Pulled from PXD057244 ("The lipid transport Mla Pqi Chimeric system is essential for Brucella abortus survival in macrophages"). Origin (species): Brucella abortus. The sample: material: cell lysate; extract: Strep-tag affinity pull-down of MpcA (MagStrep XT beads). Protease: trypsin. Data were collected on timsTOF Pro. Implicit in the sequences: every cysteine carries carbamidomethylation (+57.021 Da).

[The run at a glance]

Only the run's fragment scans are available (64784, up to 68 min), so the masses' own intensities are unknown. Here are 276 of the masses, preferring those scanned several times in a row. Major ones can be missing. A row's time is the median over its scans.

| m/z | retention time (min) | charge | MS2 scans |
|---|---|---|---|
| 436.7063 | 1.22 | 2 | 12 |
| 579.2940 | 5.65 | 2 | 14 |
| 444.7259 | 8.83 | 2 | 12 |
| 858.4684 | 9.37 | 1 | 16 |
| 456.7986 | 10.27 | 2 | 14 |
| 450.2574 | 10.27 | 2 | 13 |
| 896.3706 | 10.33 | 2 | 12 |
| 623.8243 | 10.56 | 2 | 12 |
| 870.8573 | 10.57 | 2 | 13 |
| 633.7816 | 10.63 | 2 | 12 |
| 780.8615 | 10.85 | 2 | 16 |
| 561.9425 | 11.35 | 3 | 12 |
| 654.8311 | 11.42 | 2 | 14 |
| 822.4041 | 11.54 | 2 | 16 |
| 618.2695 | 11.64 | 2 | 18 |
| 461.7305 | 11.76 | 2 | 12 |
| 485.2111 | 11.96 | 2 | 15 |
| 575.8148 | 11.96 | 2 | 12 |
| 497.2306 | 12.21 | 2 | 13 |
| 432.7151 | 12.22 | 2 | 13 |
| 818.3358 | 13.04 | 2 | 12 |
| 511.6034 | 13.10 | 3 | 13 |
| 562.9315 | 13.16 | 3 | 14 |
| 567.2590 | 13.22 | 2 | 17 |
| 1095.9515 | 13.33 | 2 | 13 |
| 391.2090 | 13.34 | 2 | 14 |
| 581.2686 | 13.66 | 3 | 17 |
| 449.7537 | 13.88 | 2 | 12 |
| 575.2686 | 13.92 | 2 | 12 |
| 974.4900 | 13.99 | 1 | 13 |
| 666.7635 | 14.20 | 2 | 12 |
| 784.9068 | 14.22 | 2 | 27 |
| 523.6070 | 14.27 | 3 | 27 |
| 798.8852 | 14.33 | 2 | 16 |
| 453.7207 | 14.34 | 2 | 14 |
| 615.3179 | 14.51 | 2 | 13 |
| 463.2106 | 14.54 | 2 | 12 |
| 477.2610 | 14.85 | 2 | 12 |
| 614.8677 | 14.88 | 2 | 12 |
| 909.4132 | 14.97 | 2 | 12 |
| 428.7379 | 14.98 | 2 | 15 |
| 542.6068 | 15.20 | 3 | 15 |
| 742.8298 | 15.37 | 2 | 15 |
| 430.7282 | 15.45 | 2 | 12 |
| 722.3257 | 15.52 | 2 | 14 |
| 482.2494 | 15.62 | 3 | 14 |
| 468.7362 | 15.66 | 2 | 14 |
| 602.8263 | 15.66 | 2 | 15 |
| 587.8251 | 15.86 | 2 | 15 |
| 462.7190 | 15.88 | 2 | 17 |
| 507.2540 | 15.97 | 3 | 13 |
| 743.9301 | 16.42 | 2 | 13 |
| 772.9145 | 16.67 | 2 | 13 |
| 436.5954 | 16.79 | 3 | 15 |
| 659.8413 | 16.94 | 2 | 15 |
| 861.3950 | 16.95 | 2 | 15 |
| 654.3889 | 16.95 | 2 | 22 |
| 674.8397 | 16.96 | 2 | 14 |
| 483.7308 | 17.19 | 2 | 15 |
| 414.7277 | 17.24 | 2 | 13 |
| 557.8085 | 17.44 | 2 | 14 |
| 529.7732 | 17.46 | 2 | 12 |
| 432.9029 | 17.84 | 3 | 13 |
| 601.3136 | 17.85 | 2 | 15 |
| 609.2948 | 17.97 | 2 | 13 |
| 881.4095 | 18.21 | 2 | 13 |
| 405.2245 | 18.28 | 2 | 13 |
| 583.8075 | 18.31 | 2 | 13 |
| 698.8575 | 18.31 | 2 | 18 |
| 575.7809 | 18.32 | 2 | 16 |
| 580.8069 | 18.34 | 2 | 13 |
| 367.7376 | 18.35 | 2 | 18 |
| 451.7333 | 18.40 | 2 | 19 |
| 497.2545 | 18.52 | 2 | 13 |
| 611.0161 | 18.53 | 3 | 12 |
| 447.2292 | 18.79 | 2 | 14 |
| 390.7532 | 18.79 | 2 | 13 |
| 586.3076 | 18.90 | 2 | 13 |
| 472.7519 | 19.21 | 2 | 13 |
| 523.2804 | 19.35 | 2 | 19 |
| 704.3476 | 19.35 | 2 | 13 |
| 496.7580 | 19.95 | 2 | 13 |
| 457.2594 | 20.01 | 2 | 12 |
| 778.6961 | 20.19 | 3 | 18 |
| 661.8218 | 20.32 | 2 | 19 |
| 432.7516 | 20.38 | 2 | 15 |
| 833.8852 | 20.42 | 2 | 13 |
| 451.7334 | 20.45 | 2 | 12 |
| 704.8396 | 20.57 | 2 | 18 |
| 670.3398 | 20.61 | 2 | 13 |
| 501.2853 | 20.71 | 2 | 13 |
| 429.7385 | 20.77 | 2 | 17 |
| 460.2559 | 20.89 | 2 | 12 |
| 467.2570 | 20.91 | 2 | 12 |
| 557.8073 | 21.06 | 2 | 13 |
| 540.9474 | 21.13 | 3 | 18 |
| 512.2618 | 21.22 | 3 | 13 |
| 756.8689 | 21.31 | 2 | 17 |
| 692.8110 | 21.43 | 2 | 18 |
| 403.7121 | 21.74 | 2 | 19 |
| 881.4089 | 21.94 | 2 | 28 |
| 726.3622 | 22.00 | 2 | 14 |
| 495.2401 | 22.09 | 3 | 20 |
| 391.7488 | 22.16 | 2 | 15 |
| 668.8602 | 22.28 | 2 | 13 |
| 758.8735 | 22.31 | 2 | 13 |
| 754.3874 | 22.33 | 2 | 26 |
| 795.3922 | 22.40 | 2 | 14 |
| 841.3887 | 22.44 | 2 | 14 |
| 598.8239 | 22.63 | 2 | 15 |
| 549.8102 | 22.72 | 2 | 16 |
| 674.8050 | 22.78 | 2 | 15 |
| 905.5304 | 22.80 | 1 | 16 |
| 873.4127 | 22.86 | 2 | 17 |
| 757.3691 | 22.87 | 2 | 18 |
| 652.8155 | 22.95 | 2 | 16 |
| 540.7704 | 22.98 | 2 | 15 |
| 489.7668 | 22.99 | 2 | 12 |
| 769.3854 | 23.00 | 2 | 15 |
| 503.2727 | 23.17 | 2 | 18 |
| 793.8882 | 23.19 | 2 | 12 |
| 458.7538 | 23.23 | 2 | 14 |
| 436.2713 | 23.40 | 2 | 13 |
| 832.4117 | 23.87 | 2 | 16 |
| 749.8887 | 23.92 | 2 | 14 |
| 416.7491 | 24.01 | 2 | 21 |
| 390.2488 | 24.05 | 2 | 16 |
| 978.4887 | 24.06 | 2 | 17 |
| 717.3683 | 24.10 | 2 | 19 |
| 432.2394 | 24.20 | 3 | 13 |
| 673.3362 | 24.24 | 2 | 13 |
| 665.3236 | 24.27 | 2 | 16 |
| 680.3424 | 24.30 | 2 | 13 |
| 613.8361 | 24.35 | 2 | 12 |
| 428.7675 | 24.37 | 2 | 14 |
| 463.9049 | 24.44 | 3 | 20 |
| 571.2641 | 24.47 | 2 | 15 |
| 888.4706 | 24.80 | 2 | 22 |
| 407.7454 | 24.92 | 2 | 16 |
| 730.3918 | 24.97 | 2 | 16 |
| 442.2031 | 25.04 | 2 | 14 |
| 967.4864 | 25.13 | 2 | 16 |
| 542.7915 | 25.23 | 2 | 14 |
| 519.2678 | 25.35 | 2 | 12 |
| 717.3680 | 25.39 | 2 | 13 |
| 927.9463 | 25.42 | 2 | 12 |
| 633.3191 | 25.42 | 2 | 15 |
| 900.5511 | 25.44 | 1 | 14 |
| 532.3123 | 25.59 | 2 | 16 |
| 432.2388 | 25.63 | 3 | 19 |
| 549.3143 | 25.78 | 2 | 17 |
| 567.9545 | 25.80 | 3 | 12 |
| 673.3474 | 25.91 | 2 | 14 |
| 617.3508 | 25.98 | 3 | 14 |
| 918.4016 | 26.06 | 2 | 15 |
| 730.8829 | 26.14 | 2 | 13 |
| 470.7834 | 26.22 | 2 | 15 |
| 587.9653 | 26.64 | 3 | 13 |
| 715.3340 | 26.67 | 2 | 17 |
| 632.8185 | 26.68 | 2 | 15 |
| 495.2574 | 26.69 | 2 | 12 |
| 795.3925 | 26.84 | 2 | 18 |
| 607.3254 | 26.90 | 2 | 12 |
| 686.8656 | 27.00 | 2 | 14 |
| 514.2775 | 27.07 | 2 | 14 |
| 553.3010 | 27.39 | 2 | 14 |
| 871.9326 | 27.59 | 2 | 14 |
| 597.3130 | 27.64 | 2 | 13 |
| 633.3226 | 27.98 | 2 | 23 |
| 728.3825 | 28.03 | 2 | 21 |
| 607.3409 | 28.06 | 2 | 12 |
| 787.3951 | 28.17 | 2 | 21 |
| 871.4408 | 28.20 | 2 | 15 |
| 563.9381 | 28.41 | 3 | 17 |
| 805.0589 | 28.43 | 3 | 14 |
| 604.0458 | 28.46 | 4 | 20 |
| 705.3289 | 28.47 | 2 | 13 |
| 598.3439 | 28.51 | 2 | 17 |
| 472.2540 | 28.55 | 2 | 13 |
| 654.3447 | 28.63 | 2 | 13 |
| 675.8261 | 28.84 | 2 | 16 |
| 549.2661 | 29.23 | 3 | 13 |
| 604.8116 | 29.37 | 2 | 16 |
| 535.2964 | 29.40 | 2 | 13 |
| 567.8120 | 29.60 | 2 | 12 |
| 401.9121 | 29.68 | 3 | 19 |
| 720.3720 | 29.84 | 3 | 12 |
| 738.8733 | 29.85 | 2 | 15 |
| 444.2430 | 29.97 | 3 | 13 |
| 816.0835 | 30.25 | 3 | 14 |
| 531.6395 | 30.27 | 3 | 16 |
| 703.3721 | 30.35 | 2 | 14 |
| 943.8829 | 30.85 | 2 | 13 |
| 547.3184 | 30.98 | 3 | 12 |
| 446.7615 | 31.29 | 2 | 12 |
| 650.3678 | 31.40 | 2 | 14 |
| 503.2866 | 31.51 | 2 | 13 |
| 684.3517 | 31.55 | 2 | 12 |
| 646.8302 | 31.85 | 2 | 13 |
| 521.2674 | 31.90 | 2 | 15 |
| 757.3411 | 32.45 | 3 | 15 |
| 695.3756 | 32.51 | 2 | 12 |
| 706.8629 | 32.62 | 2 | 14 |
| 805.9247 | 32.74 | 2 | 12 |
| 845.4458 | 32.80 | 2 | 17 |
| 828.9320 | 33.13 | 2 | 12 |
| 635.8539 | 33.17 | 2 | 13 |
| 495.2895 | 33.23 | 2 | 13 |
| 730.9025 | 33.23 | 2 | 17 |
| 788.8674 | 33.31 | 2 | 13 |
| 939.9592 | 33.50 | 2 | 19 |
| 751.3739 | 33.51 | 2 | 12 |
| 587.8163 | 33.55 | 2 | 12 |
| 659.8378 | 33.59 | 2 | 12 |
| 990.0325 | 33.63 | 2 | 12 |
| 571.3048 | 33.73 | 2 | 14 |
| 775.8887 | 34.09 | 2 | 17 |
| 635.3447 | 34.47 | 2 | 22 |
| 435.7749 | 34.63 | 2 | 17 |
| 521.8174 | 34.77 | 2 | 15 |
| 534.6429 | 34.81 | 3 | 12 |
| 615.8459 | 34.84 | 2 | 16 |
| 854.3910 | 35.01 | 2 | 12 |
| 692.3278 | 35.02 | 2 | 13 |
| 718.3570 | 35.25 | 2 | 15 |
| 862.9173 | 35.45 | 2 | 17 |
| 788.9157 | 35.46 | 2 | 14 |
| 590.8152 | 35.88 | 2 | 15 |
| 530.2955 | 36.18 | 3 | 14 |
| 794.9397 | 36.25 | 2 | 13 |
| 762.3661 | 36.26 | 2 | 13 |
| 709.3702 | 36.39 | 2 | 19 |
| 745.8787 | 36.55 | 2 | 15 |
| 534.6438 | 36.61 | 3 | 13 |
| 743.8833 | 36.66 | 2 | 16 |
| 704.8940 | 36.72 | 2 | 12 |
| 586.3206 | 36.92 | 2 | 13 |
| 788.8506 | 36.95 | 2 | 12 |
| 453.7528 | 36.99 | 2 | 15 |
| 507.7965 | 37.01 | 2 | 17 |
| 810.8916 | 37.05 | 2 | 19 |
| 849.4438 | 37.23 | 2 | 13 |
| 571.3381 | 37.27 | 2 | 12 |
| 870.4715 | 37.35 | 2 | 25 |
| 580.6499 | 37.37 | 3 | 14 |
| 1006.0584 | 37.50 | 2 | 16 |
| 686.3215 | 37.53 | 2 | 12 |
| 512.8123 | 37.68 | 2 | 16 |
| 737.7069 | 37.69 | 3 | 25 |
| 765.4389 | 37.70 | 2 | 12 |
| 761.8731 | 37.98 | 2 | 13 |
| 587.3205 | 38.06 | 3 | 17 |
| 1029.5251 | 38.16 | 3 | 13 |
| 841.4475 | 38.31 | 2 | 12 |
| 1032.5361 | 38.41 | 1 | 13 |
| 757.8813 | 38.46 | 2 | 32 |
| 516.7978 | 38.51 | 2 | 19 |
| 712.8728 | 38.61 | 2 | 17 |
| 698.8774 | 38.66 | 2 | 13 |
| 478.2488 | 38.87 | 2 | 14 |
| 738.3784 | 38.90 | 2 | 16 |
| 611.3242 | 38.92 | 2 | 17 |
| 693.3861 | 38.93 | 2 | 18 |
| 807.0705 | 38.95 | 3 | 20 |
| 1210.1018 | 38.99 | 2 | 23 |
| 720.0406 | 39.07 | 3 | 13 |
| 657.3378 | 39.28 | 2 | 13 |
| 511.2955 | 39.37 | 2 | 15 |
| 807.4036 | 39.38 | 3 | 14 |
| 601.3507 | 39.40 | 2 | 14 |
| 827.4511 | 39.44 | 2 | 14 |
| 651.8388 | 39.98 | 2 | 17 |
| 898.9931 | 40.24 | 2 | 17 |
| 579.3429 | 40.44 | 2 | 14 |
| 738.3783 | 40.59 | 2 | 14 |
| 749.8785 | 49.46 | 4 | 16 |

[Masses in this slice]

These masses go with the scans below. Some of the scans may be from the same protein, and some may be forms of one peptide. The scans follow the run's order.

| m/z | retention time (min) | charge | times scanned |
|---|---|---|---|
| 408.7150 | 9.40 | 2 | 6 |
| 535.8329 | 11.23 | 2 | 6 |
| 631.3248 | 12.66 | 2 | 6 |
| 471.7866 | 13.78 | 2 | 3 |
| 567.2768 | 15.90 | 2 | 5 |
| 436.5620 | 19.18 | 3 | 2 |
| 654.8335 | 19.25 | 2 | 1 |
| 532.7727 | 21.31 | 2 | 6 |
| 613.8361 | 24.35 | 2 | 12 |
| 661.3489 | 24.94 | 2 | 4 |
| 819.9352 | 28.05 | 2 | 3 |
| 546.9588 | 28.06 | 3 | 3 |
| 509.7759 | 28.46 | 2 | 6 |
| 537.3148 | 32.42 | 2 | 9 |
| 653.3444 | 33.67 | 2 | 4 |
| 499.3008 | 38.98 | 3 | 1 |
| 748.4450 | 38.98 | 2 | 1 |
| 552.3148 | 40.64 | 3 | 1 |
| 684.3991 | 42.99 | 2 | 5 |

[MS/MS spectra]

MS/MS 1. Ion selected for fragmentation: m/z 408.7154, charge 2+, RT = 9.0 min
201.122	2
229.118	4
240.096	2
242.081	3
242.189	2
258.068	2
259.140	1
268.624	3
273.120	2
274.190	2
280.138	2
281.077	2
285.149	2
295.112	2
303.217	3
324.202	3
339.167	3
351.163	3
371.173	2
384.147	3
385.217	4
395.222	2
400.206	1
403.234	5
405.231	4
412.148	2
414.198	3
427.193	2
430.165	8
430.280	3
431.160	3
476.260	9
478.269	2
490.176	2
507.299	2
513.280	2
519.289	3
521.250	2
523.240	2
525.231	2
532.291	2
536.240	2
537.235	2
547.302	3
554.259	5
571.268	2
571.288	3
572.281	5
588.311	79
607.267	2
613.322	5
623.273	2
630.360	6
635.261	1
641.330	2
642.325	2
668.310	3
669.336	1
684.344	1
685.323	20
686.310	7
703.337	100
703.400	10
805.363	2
Suggested sequence: IDGQEVR (95%)
From: Carboxyl-terminal protease (BruAb1_1816, Q57B53)
Labelled peaks: {"201.122": "a2", "229.118": "b2", "274.190": "y2", "385.217": "y3-H2O", "400.206": "precursor-NH3 2+", "403.234": "y3", "414.198": "b4", "513.280": "y4-H2O", "525.231": "b5-H2O", "571.288": "y5-NH3", "588.311": "y5", "685.323": "y6-H2O", "686.310": "y6-NH3", "703.337": "y6"}

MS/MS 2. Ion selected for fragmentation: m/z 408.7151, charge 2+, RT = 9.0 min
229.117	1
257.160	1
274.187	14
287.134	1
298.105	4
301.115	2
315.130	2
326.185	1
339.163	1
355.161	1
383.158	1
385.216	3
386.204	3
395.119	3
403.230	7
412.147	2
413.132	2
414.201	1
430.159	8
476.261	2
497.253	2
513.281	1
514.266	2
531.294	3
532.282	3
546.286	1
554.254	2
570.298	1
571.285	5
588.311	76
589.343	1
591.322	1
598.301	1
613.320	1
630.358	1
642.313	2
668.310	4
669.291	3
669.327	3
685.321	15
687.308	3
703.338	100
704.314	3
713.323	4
Same precursor as scan 1 and at about the same time. The peaks in common include scan 1's b2, b4, y2, y3, y5 and y6.
Suggested sequence: IDGQEVR (99%)
From: Carboxyl-terminal protease (BruAb1_1816, Q57B53)
Labelled peaks: {"229.117": "b2", "257.160": "y2-NH3", "274.187": "y2", "301.115": "internal DGQ", "315.130": "internal GQE", "385.216": "y3-H2O", "386.204": "y3-NH3", "403.230": "y3", "414.201": "b4", "430.159": "internal DGQE", "513.281": "y4-H2O", "514.266": "y4-NH3", "531.294": "y4", "570.298": "y5-H2O", "571.285": "y5-NH3", "588.311": "y5", "642.313": "b6", "685.321": "y6-H2O", "703.338": "y6"}

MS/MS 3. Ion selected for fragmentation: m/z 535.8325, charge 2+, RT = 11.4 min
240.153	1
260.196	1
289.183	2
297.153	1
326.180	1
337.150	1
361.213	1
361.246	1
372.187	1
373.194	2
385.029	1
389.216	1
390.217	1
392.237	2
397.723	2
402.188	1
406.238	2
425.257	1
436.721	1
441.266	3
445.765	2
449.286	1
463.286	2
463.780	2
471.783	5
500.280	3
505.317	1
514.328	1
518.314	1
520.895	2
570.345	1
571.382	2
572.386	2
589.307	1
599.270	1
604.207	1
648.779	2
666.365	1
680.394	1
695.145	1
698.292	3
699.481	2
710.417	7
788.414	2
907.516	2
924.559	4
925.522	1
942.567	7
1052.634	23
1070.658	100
Suggested sequence: KGADKPITLK (99%)
From: Carboxyl-terminal protease (BruAb1_1816, Q57B53)
Labelled peaks: {"260.196": "y2", "361.246": "y3", "372.187": "b4", "397.723": "b8-NH3 2+", "406.238": "b8 2+", "471.783": "y9 2+", "500.280": "b5", "571.382": "y5", "699.481": "y6", "710.417": "b7", "907.516": "b9-NH3", "924.559": "b9", "925.522": "y9-NH3", "942.567": "y9", "1070.658": "precursor"}

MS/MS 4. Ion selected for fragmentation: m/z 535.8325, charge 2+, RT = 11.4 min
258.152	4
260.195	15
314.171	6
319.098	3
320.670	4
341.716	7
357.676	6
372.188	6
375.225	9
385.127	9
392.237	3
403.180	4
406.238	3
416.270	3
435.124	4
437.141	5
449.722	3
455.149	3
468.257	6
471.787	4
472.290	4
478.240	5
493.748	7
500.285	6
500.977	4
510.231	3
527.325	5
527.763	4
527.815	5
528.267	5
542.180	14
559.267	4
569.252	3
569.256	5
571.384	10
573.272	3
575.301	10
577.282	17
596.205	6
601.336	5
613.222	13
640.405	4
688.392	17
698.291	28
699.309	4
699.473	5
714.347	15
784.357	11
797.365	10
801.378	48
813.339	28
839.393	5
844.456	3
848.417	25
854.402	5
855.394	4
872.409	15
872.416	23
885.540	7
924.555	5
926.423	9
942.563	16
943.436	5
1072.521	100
The same precursor as scan 3 and at about the same time. Recurring here: that scan's b5, b8 2+, b9, y2, y5, y6, y9 and y9 2+.
Suggested sequence: KGADKPITLK (90%)
From: Carboxyl-terminal protease (BruAb1_1816, Q57B53)
Labelled peaks: {"260.195": "y2", "372.188": "b4", "406.238": "b8 2+", "471.787": "y9 2+", "472.290": "a5", "500.285": "b5", "527.325": "precursor-NH3 2+", "571.384": "y5", "699.473": "y6", "885.540": "y8", "924.555": "b9", "942.563": "y9"}
Another precursor seems to contribute: SLASHSDDLK (2+), giving y3 375.225, y5 577.282, y6 714.347, y7 801.378, b8 813.339, y8 872.409, b9 926.423

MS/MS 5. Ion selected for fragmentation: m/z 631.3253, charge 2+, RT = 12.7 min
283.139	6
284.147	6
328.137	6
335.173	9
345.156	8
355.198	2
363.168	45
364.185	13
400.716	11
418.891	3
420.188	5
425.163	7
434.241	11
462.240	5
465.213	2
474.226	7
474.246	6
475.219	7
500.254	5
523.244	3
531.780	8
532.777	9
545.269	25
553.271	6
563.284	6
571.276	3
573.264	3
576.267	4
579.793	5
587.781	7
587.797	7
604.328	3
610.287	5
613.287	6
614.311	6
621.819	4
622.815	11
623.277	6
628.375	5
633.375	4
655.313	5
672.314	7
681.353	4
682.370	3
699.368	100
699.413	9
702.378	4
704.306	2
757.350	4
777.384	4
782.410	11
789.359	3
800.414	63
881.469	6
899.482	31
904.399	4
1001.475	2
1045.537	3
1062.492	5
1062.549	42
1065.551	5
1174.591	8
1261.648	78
Suggested sequence: AQYVTPPDDKK (90%)
From: Carboxyl-terminal protease (BruAb1_1816, Q57B53)
Labelled peaks: {"335.173": "a3", "345.156": "b3-H2O", "363.168": "b3", "400.716": "y7 2+", "434.241": "a4", "462.240": "b4", "531.780": "y9 2+", "545.269": "b5-H2O", "563.284": "b5", "622.815": "precursor-NH3 2+", "681.353": "y6-H2O", "699.368": "y6", "782.410": "y7-H2O", "800.414": "y7", "881.469": "y8-H2O", "899.482": "y8", "1045.537": "y9-NH3", "1062.549": "y9", "1261.648": "precursor"}

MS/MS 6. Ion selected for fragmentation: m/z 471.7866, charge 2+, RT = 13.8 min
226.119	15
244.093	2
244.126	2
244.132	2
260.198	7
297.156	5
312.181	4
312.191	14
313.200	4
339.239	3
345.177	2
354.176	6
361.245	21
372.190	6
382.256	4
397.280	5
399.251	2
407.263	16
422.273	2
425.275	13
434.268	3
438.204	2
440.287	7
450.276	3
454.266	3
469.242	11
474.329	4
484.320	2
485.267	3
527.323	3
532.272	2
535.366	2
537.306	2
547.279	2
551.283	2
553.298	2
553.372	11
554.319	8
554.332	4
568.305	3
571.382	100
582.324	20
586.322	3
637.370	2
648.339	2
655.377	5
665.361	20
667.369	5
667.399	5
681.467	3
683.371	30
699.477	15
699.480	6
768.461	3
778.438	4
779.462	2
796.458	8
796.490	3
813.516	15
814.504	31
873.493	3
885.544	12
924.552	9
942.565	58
Against scan 3, the neutral mass is about 128.09 Da lighter. Shared peaks include that scan's y2, y3, y5 and y6. Moved by the same mass: that scan's b4 to 244.093 (b3 here), b5 to 372.190 (b4 here), b7 to 582.324 (b6 here), b9 to 796.458 (b8 here).
Suggested sequence: GADKPITLK (99%)
From: Carboxyl-terminal protease (BruAb1_1816, Q57B53)
Labelled peaks: {"226.119": "b5-H2O 2+", "244.093": "b3", "260.198": "y2", "312.191": "internal PIT", "339.239": "internal KPI", "354.176": "b4-H2O", "361.245": "y3", "372.190": "b4", "425.275": "internal PITL", "434.268": "y8-H2O 2+", "440.287": "internal KPIT", "454.266": "internal DKPI", "469.242": "b5", "474.329": "y4", "553.372": "y5-H2O", "554.332": "a6", "571.382": "y5", "582.324": "b6", "655.377": "a7", "665.361": "b7-H2O", "681.467": "y6-H2O", "683.371": "b7", "699.477": "y6", "768.461": "a8", "796.458": "b8", "796.490": "y7-H2O", "814.504": "y7", "885.544": "y8", "942.565": "precursor"}

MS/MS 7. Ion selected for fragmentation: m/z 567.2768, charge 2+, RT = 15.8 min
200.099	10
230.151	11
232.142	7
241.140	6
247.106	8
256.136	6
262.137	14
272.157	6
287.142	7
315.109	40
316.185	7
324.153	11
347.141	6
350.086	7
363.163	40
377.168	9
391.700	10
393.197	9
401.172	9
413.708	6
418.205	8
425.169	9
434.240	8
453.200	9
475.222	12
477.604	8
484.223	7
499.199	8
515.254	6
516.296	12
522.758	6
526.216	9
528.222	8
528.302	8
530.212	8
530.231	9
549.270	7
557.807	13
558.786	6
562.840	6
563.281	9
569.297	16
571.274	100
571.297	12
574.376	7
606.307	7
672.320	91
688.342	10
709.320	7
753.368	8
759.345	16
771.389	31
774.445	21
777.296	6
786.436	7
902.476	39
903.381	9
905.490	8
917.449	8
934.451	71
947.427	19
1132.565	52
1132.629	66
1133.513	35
Compared with scan 5, the neutral mass is about 128.10 Da lighter. Shared peaks include that scan's b3 and b5. Moved by the same mass: scan 5's y6 to 571.274 (y5 here), y7 to 672.320 (y6 here), y8 to 771.389 (y7 here), y9 to 934.451 (y8 here).
Suggested sequence: AQYVTPPDDK (99%)
From: Carboxyl-terminal protease (BruAb1_1816, Q57B53)
Labelled peaks: {"200.099": "b2", "262.137": "y2", "363.163": "b3", "377.168": "y3", "425.169": "internal PPDD", "522.758": "y9-H2O 2+", "563.281": "b5", "571.274": "y5", "672.320": "y6", "753.368": "y7-H2O", "771.389": "y7", "934.451": "y8"}

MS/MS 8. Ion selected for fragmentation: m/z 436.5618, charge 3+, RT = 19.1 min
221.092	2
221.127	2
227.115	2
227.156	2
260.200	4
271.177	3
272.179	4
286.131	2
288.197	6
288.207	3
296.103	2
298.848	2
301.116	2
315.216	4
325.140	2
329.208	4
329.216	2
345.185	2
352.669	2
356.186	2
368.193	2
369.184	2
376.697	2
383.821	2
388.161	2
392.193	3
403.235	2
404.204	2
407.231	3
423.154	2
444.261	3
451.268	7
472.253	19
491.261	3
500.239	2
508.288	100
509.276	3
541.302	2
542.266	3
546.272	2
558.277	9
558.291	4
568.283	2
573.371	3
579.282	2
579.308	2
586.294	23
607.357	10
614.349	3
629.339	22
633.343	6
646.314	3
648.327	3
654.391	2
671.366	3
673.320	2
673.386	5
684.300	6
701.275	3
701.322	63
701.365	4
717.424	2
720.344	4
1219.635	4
Suggested sequence: SRVENDVGYLR (99%)
From: Carboxyl-terminal protease (BruAb1_1816, Q57B53)
Labelled peaks: {"221.092": "internal GY", "227.115": "b2-NH3", "271.177": "y2-NH3", "288.207": "y2", "315.216": "a3", "444.261": "a4", "451.268": "y3", "472.253": "b4", "491.261": "y4-NH3", "508.288": "y4", "558.277": "b10-H2O 2+", "568.283": "b5-H2O", "586.294": "b5", "607.357": "y5", "684.300": "b6-NH3", "701.322": "b6"}

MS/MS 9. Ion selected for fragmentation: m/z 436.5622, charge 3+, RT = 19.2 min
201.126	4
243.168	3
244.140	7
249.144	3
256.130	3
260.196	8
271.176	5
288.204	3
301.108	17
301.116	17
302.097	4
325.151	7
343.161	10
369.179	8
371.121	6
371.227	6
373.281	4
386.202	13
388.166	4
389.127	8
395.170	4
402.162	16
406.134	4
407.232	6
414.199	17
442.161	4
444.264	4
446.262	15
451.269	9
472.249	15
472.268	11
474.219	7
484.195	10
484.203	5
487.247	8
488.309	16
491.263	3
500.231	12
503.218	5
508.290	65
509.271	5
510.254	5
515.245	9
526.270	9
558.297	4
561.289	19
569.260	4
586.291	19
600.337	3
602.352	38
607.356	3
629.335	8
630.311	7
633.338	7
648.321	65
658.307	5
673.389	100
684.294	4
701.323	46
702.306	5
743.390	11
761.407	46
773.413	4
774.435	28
Same precursor as scan 8 and at about the same time. The peaks in common include scan 8's b4, b5, b6, y2, y3, y4 and y5.
Suggested sequence: SRVENDVGYLR (99%)
From: Carboxyl-terminal protease (BruAb1_1816, Q57B53)
Labelled peaks: {"244.140": "b2", "271.176": "y2-NH3", "288.204": "y2", "325.151": "internal VEN-H2O", "343.161": "internal VEN", "451.269": "y3", "472.249": "b4", "491.263": "y4-NH3", "508.290": "y4", "558.297": "a5", "569.260": "b5-NH3", "586.291": "b5", "607.356": "y5", "684.294": "b6-NH3", "701.323": "b6"}

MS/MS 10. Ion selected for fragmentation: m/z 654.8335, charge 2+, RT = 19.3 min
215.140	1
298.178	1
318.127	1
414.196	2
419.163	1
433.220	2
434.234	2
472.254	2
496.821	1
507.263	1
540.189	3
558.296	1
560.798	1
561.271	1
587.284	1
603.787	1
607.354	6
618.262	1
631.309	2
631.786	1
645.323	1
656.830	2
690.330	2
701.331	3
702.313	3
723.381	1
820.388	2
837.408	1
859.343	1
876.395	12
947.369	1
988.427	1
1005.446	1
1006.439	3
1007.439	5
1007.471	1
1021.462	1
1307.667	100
Relative to scan 9, this peptide measures about 0.99 Da heavier. Recurring here: scan 9's b4 and y5. Shifted by that mass: scan 9's b5 to 587.284, b6 to 702.313.
Suggested sequence: SRVEN[+0.9840]DVGYLR (65%)
From: Carboxyl-terminal protease (BruAb1_1816, Q57B53), if the peptide is right
Labelled peaks: {"434.234": "y3-NH3", "472.254": "b4", "587.284": "b5", "607.354": "y5", "702.313": "b6", "820.388": "y7-NH3", "837.408": "y7", "1021.462": "b9"}

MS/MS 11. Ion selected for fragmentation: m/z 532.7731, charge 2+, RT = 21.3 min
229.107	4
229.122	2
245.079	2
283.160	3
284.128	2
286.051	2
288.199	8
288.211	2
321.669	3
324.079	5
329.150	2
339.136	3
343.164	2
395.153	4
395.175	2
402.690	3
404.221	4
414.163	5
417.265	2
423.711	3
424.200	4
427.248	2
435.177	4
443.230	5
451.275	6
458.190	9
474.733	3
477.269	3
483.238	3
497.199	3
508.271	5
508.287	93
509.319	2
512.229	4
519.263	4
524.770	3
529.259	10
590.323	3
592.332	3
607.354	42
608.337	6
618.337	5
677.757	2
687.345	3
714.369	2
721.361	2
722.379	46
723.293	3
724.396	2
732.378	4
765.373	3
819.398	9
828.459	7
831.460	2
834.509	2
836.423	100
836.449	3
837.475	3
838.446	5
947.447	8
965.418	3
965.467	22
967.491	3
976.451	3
Compared with scan 8, the neutral mass is about 243.13 Da lighter. Shared peaks include scan 8's y2, y3, y4 and y5. Moved by the same mass: that scan's b4 to 229.122 (b2 here), b5 to 343.164 (b3 here), b6 to 458.190 (b4 here).
Suggested sequence: VENDVGYLR (99%)
From: Carboxyl-terminal protease (BruAb1_1816, Q57B53)
Labelled peaks: {"229.122": "b2", "288.199": "y2", "343.164": "b3", "451.275": "y3", "458.190": "b4", "474.733": "y8-NH3 2+", "483.238": "y8 2+", "508.287": "y4", "590.323": "y5-NH3", "607.354": "y5", "722.379": "y6", "819.398": "y7-NH3", "836.423": "y7", "947.447": "y8-H2O", "965.467": "y8"}

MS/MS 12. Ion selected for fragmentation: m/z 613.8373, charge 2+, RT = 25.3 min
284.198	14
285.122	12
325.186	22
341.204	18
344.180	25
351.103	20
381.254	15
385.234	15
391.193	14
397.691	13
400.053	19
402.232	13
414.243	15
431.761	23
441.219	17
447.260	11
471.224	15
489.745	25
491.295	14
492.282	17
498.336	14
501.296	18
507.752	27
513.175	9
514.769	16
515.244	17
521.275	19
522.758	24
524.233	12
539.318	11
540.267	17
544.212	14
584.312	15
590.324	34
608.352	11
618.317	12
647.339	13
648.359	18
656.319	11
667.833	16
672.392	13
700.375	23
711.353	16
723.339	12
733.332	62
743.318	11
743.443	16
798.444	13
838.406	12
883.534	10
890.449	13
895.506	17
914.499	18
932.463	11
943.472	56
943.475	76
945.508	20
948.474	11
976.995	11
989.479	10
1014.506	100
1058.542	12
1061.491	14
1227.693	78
Suggested sequence: VIAPIDDTPASK (99%)
From: Carboxyl-terminal protease (BruAb1_1816, Q57B53)
Labelled peaks: {"284.198": "b3", "381.254": "b4", "402.232": "y4", "507.752": "y10 2+", "618.317": "y6", "733.332": "y7", "943.472": "y9", "1014.506": "y10"}

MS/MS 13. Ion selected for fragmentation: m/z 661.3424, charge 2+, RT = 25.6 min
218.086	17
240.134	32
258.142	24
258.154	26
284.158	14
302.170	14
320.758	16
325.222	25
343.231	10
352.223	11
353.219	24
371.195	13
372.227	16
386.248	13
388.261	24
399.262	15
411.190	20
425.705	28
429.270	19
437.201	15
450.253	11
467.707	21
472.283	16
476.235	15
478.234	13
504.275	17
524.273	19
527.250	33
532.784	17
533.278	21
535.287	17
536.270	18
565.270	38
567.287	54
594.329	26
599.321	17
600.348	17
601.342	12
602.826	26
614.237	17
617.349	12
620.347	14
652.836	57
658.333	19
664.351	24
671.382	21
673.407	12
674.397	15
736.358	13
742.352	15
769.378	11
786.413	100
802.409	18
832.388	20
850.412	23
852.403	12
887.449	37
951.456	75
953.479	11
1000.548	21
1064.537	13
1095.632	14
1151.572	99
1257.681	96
Suggested sequence: GLSLTDAVDKM[+15.9949]R (99%)
From: Carboxyl-terminal protease (BruAb1_1816, Q57B53)
Labelled peaks: {"240.134": "b3-H2O", "258.142": "b3", "258.154": "y2-CH4SO", "302.170": "internal SLT", "353.219": "b4-H2O", "425.705": "y7 2+", "450.253": "y3", "472.283": "b5", "476.235": "y8 2+", "532.784": "y9 2+", "565.270": "y4", "567.287": "y10-H2O 2+", "600.348": "y5-CH4SO", "652.836": "precursor-NH3 2+", "658.333": "b7", "664.351": "y5", "671.382": "y6-CH4SO", "786.413": "y7-CH4SO", "832.388": "y7-H2O", "850.412": "y7", "951.456": "y8", "1000.548": "b10", "1064.537": "y9", "1151.572": "y10"}

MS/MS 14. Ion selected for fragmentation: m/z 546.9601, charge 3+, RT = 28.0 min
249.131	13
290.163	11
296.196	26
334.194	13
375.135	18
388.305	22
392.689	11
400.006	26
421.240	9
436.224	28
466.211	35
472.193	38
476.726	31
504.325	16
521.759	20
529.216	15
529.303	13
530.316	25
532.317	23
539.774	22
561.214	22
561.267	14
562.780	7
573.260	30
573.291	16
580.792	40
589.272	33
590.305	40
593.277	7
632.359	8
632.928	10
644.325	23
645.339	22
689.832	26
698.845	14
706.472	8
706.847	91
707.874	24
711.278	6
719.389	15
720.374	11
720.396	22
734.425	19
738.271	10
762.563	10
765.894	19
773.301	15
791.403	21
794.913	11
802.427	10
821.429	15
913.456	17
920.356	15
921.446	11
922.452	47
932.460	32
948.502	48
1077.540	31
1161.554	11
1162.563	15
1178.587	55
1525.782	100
Suggested sequence: IISFTEQTSEDLKK (99%)
From: Carboxyl-terminal protease (BruAb1_1816, Q57B53)
Labelled peaks: {"296.196": "b3-H2O", "580.792": "y10-H2O 2+", "632.359": "y5", "706.847": "y12 2+", "719.389": "y6", "802.427": "y7-H2O", "948.502": "y8", "1077.540": "y9", "1161.554": "y10-NH3", "1162.563": "y10-NH3 13C", "1178.587": "y10", "1525.782": "y13"}

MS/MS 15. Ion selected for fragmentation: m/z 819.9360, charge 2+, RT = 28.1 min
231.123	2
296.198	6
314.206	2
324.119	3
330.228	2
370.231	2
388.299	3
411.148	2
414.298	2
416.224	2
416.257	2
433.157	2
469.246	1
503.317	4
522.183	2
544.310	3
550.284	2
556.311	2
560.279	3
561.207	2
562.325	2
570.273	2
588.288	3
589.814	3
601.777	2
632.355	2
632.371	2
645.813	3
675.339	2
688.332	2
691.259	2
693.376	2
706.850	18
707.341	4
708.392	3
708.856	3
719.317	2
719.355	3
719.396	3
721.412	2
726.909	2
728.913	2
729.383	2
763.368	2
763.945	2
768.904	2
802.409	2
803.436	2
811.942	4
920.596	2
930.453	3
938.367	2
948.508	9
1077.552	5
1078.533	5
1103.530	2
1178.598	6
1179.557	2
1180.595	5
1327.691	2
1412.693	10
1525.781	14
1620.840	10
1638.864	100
Same neutral mass as scan 14, in a different charge state and at about the same time. The peaks in common include that scan's y5, y6, y8, y9, y10, y12 2+ and y13.
Suggested sequence: IISFTEQTSEDLKK (99%)
From: Carboxyl-terminal protease (BruAb1_1816, Q57B53)
Labelled peaks: {"296.198": "b3-H2O", "314.206": "b3", "388.299": "y3", "433.157": "internal TSED", "503.317": "y4", "544.310": "b5-H2O", "562.325": "b5", "632.355": "y5", "706.850": "y12 2+", "719.396": "y6", "802.409": "b7-NH3", "948.508": "y8", "1077.552": "y9", "1178.598": "y10", "1412.693": "y12", "1525.781": "y13", "1638.864": "precursor"}

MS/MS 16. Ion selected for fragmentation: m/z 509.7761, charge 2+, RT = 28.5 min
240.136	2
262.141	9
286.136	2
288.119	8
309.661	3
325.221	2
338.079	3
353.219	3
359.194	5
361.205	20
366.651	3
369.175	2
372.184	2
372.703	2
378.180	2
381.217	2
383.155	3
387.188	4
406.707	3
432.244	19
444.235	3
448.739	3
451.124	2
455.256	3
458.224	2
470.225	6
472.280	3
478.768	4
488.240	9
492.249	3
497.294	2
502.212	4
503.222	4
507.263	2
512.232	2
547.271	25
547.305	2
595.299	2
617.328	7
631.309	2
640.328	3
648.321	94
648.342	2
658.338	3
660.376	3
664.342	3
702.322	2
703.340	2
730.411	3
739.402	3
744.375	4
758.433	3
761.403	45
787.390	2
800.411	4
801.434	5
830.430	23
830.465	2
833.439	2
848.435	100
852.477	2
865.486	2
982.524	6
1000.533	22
Against scan 13, the neutral mass is about 303.13 Da lighter. Shared peaks include that scan's b5 and b7. Shifted by that mass: that scan's y4 to 262.141 (y2 here), y7 to 547.271 (y5 here), y8 to 648.321 (y6 here), y9 to 761.403 (y7 here), y10 to 848.435 (y8 here).
Suggested sequence: GLSLTDAVDK (99%)
From: Carboxyl-terminal protease (BruAb1_1816, Q57B53)
Labelled peaks: {"240.136": "b3-H2O", "262.141": "y2", "288.119": "internal TDA", "353.219": "b4-H2O", "361.205": "y3", "387.188": "internal TDAV", "432.244": "y4", "472.280": "b5", "547.271": "y5", "640.328": "b7-H2O", "648.321": "y6", "658.338": "b7", "739.402": "b8-H2O", "744.375": "y7-NH3", "761.403": "y7", "830.430": "y8-H2O", "848.435": "y8"}

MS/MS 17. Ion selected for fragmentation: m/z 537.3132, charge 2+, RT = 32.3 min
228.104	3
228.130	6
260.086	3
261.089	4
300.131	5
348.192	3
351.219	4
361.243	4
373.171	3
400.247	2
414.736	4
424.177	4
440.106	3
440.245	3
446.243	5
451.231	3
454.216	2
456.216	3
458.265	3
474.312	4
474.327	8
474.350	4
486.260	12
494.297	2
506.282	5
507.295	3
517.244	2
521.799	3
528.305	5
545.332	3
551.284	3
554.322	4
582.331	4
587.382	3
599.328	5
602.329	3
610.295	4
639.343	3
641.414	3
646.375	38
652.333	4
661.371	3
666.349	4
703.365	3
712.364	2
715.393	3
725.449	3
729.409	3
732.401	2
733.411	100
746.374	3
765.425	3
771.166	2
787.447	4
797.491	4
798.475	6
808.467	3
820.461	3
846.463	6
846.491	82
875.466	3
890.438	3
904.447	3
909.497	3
Suggested sequence: AGVLSGDLITK (99%)
From: Carboxyl-terminal protease (BruAb1_1816, Q57B53)
Labelled peaks: {"228.130": "b3", "260.086": "internal SGD", "361.243": "y3", "373.171": "internal LSGD", "474.327": "y4", "528.305": "precursor-H2O 2+", "646.375": "y6", "715.393": "y7-H2O", "733.411": "y7", "846.491": "y8", "909.497": "b10-H2O"}

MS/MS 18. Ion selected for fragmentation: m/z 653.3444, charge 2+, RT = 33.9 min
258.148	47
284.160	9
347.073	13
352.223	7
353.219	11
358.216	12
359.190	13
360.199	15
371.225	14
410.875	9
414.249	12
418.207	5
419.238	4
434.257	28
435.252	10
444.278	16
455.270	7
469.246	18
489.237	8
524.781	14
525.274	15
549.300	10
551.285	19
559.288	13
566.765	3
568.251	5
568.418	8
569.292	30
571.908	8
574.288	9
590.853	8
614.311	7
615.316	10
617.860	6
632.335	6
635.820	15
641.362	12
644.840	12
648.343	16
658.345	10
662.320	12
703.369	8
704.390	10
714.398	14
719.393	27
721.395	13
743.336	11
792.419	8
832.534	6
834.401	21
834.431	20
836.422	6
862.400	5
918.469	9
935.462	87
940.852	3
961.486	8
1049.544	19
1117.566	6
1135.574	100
Relative to scan 13, this peptide measures about 16.00 Da lighter. Recurring here: scan 13's b3 and b7. Moved by the same mass, divided by the ion's charge: scan 13's y3 to 434.257, y5 to 648.343, y7 to 834.401, y8 to 935.462, y9 2+ to 524.781.
Suggested sequence: GLSLTDAVDKMR (99%)
From: Carboxyl-terminal protease (BruAb1_1816, Q57B53)
Labelled peaks: {"258.148": "b3", "353.219": "b4-H2O", "360.199": "y6 2+", "371.225": "b4", "434.257": "y3", "524.781": "y9 2+", "559.288": "y10-H2O 2+", "569.292": "b6-H2O", "644.840": "precursor-NH3 2+", "648.343": "y5", "658.345": "b7", "719.393": "y6", "834.401": "y7", "935.462": "y8", "1117.566": "y10-H2O", "1135.574": "y10"}

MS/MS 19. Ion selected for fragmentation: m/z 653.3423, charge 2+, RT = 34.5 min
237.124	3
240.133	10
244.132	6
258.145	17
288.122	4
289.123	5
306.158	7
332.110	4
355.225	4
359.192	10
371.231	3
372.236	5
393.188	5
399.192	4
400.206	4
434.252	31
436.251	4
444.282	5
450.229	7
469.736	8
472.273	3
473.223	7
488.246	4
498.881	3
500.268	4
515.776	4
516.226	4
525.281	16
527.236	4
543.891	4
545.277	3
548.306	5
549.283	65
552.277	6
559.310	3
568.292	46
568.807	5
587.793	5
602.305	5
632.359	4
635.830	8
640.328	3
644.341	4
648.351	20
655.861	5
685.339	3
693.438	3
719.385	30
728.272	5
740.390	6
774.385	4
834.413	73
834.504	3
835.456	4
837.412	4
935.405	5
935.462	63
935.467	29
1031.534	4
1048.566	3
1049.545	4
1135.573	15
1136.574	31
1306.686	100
The same precursor as scan 18. Recurring here: that scan's b3, b4, y3, y5, y6, y7, y8 and y10.
Suggested sequence: GLSLTDAVDKMR (99%)
From: Carboxyl-terminal protease (BruAb1_1816, Q57B53)
Labelled peaks: {"240.133": "b3-H2O", "258.145": "b3", "306.158": "y2", "371.231": "b4", "434.252": "y3", "444.282": "a5", "472.273": "b5", "515.776": "y9-H2O 2+", "549.283": "y4", "568.292": "y10 2+", "640.328": "b7-H2O", "644.341": "precursor-H2O 2+", "648.351": "y5", "719.385": "y6", "834.413": "y7", "935.462": "y8", "1031.534": "y9-NH3", "1048.566": "y9", "1135.573": "y10"}

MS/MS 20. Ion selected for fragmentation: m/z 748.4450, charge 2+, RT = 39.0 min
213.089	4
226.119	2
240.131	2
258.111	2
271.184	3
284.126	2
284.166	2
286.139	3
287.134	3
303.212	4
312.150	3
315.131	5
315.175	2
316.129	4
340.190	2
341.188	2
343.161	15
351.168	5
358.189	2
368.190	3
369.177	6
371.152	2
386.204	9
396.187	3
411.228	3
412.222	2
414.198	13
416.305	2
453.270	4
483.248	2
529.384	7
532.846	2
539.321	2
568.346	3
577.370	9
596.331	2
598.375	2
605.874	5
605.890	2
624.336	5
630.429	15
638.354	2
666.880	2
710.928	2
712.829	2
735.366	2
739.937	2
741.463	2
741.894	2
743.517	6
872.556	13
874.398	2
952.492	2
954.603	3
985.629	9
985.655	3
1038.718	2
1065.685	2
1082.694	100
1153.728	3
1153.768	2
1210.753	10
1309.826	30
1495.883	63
Suggested sequence: GEVGAPIELTILRK (99%)
From: Carboxyl-terminal protease (BruAb1_1816, Q57B53)
Labelled peaks: {"226.119": "internal GAP", "286.139": "b3", "303.212": "y2", "343.161": "b4", "386.204": "a5", "396.187": "b5-H2O", "414.198": "b5", "416.305": "y3", "453.270": "internal PIEL", "529.384": "y4", "532.846": "y9-H2O 2+", "577.370": "y10 2+", "605.874": "y11 2+", "624.336": "b7", "630.429": "y5", "666.880": "b13-NH3 2+", "710.928": "y13-H2O 2+", "735.366": "b8-H2O", "739.937": "precursor-NH3 2+", "743.517": "y6", "872.556": "y7", "985.629": "y8", "1082.694": "y9", "1153.728": "y10", "1210.753": "y11", "1309.826": "y12", "1495.883": "precursor"}

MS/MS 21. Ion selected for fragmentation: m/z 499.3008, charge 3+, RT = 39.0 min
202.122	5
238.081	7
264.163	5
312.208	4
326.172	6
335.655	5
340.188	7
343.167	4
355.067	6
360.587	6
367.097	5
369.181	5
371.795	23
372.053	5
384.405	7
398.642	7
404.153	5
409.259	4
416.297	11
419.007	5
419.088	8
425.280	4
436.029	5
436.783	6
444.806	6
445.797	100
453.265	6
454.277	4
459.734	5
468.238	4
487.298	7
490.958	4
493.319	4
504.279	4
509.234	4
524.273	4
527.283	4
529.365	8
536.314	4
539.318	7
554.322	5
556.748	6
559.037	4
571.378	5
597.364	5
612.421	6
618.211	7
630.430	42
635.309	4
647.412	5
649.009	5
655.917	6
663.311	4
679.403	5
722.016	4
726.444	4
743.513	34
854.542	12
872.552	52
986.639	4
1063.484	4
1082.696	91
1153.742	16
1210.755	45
Same neutral mass as scan 20, in a different charge state and at about the same time. Recurring here: that scan's b4, y3, y5, y6, y7, y9, y10 and y11.
Suggested sequence: GEVGAPIELTILRK (99%)
From: Carboxyl-terminal protease (BruAb1_1816, Q57B53)
Labelled peaks: {"340.188": "internal PIE", "343.167": "b4", "416.297": "y3", "436.783": "y7 2+", "493.319": "y8 2+", "554.322": "internal PIELT", "597.364": "y11-NH3 2+", "612.421": "y5-H2O", "630.430": "y5", "743.513": "y6", "854.542": "y7-H2O", "872.552": "y7", "1082.696": "y9", "1153.742": "y10", "1210.755": "y11"}

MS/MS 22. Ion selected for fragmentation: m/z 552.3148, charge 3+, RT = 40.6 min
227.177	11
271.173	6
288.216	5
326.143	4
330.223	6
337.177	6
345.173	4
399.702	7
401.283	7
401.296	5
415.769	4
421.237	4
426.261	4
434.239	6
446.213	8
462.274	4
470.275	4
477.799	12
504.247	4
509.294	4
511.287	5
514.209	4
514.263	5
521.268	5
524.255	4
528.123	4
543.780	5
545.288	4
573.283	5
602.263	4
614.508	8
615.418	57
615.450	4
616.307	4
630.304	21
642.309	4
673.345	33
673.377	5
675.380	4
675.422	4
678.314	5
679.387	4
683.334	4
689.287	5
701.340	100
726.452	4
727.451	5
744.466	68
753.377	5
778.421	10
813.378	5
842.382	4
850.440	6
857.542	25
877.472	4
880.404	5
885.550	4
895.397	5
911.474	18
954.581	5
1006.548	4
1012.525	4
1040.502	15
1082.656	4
Suggested sequence: MRGEVGAPIELTILR (99%)
From: Carboxyl-terminal protease (BruAb1_1816, Q57B53)
Labelled peaks: {"227.177": "internal IL", "271.173": "y2-NH3", "345.173": "b3", "399.702": "b8 2+", "401.283": "y3", "477.799": "y8 2+", "545.288": "a5", "573.283": "b5", "615.418": "y5", "630.304": "b6", "673.345": "a7", "675.380": "y13-H2O 2+", "683.334": "b7-H2O", "701.340": "b7", "726.452": "y6-H2O", "744.466": "y6", "857.542": "y7", "911.474": "b9", "954.581": "y8", "1012.525": "a10", "1040.502": "b10", "1082.656": "y10"}

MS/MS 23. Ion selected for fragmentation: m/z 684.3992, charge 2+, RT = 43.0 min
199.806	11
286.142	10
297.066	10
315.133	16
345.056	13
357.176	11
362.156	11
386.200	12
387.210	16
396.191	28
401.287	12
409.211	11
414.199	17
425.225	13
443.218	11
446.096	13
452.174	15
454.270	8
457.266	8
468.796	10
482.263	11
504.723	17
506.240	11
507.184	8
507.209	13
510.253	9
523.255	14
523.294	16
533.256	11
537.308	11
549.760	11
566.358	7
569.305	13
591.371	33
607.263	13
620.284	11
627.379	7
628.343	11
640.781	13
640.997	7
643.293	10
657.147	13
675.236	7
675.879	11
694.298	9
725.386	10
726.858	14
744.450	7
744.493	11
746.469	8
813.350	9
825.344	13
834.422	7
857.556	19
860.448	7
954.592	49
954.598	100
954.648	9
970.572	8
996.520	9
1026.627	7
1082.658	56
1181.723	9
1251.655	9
Against scan 20, the neutral mass is about 128.09 Da lighter. Recurring here: scan 20's b3 and b5. Shifted by that mass: scan 20's y4 to 401.287 (y3 here), y7 to 744.450 (y6 here), y8 to 857.556 (y7 here), y9 to 954.598 (y8 here), y11 to 1082.658 (y10 here).
Suggested sequence: GEVGAPIELTILR (99%)
From: Carboxyl-terminal protease (BruAb1_1816, Q57B53)
Labelled peaks: {"286.142": "b3", "357.176": "internal EVGA", "396.191": "b5-H2O", "401.287": "y3", "414.199": "b5", "457.266": "internal IELT", "468.796": "y8-H2O 2+", "591.371": "y11 2+", "675.879": "precursor-NH3 2+", "744.450": "y6", "857.556": "y7", "954.598": "y8", "1082.658": "y10", "1181.723": "y11"}

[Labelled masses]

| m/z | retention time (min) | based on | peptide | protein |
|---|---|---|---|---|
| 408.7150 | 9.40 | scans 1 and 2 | IDGQEVR | Carboxyl-terminal protease (Q57B53) |
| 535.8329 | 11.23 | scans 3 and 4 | KGADKPITLK | Carboxyl-terminal protease (Q57B53) |
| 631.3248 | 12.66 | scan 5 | AQYVTPPDDKK | Carboxyl-terminal protease (Q57B53) |
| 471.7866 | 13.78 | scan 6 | GADKPITLK | Carboxyl-terminal protease (Q57B53) |
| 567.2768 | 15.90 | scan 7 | AQYVTPPDDK | Carboxyl-terminal protease (Q57B53) |
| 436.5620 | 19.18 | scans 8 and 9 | SRVENDVGYLR | Carboxyl-terminal protease (Q57B53) |
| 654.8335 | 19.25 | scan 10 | SRVEN[+0.9840]DVGYLR (uncertain) | Carboxyl-terminal protease (Q57B53), if the peptide is right |
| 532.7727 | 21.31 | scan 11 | VENDVGYLR | Carboxyl-terminal protease (Q57B53) |
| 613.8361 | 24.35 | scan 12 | VIAPIDDTPASK | Carboxyl-terminal protease (Q57B53) |
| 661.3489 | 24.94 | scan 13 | GLSLTDAVDKM[+15.9949]R | Carboxyl-terminal protease (Q57B53) |
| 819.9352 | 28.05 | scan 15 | IISFTEQTSEDLKK | Carboxyl-terminal protease (Q57B53) |
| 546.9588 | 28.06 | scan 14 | IISFTEQTSEDLKK | Carboxyl-terminal protease (Q57B53) |
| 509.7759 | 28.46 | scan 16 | GLSLTDAVDK | Carboxyl-terminal protease (Q57B53) |
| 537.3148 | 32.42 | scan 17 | AGVLSGDLITK | Carboxyl-terminal protease (Q57B53) |
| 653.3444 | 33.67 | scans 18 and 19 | GLSLTDAVDKMR | Carboxyl-terminal protease (Q57B53) |
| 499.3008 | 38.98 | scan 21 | GEVGAPIELTILRK | Carboxyl-terminal protease (Q57B53) |
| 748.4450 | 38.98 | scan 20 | GEVGAPIELTILRK | Carboxyl-terminal protease (Q57B53) |
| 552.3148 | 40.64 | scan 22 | MRGEVGAPIELTILR | Carboxyl-terminal protease (Q57B53) |
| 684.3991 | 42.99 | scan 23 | GEVGAPIELTILR | Carboxyl-terminal protease (Q57B53) |

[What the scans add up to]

- Scans 1, 2, 3, 4, 5, 6, 7, 8, 9, 11, 12, 13, 14, 15, 16, 17, 18, 19, 20, 21, 22 and 23: 15 peptides of Carboxyl-terminal protease (BruAb1_1816, Q57B53). These scans cover residues 55-65, 117-181 and 194-218 of its 442 residues. Scan 10 may belong here too.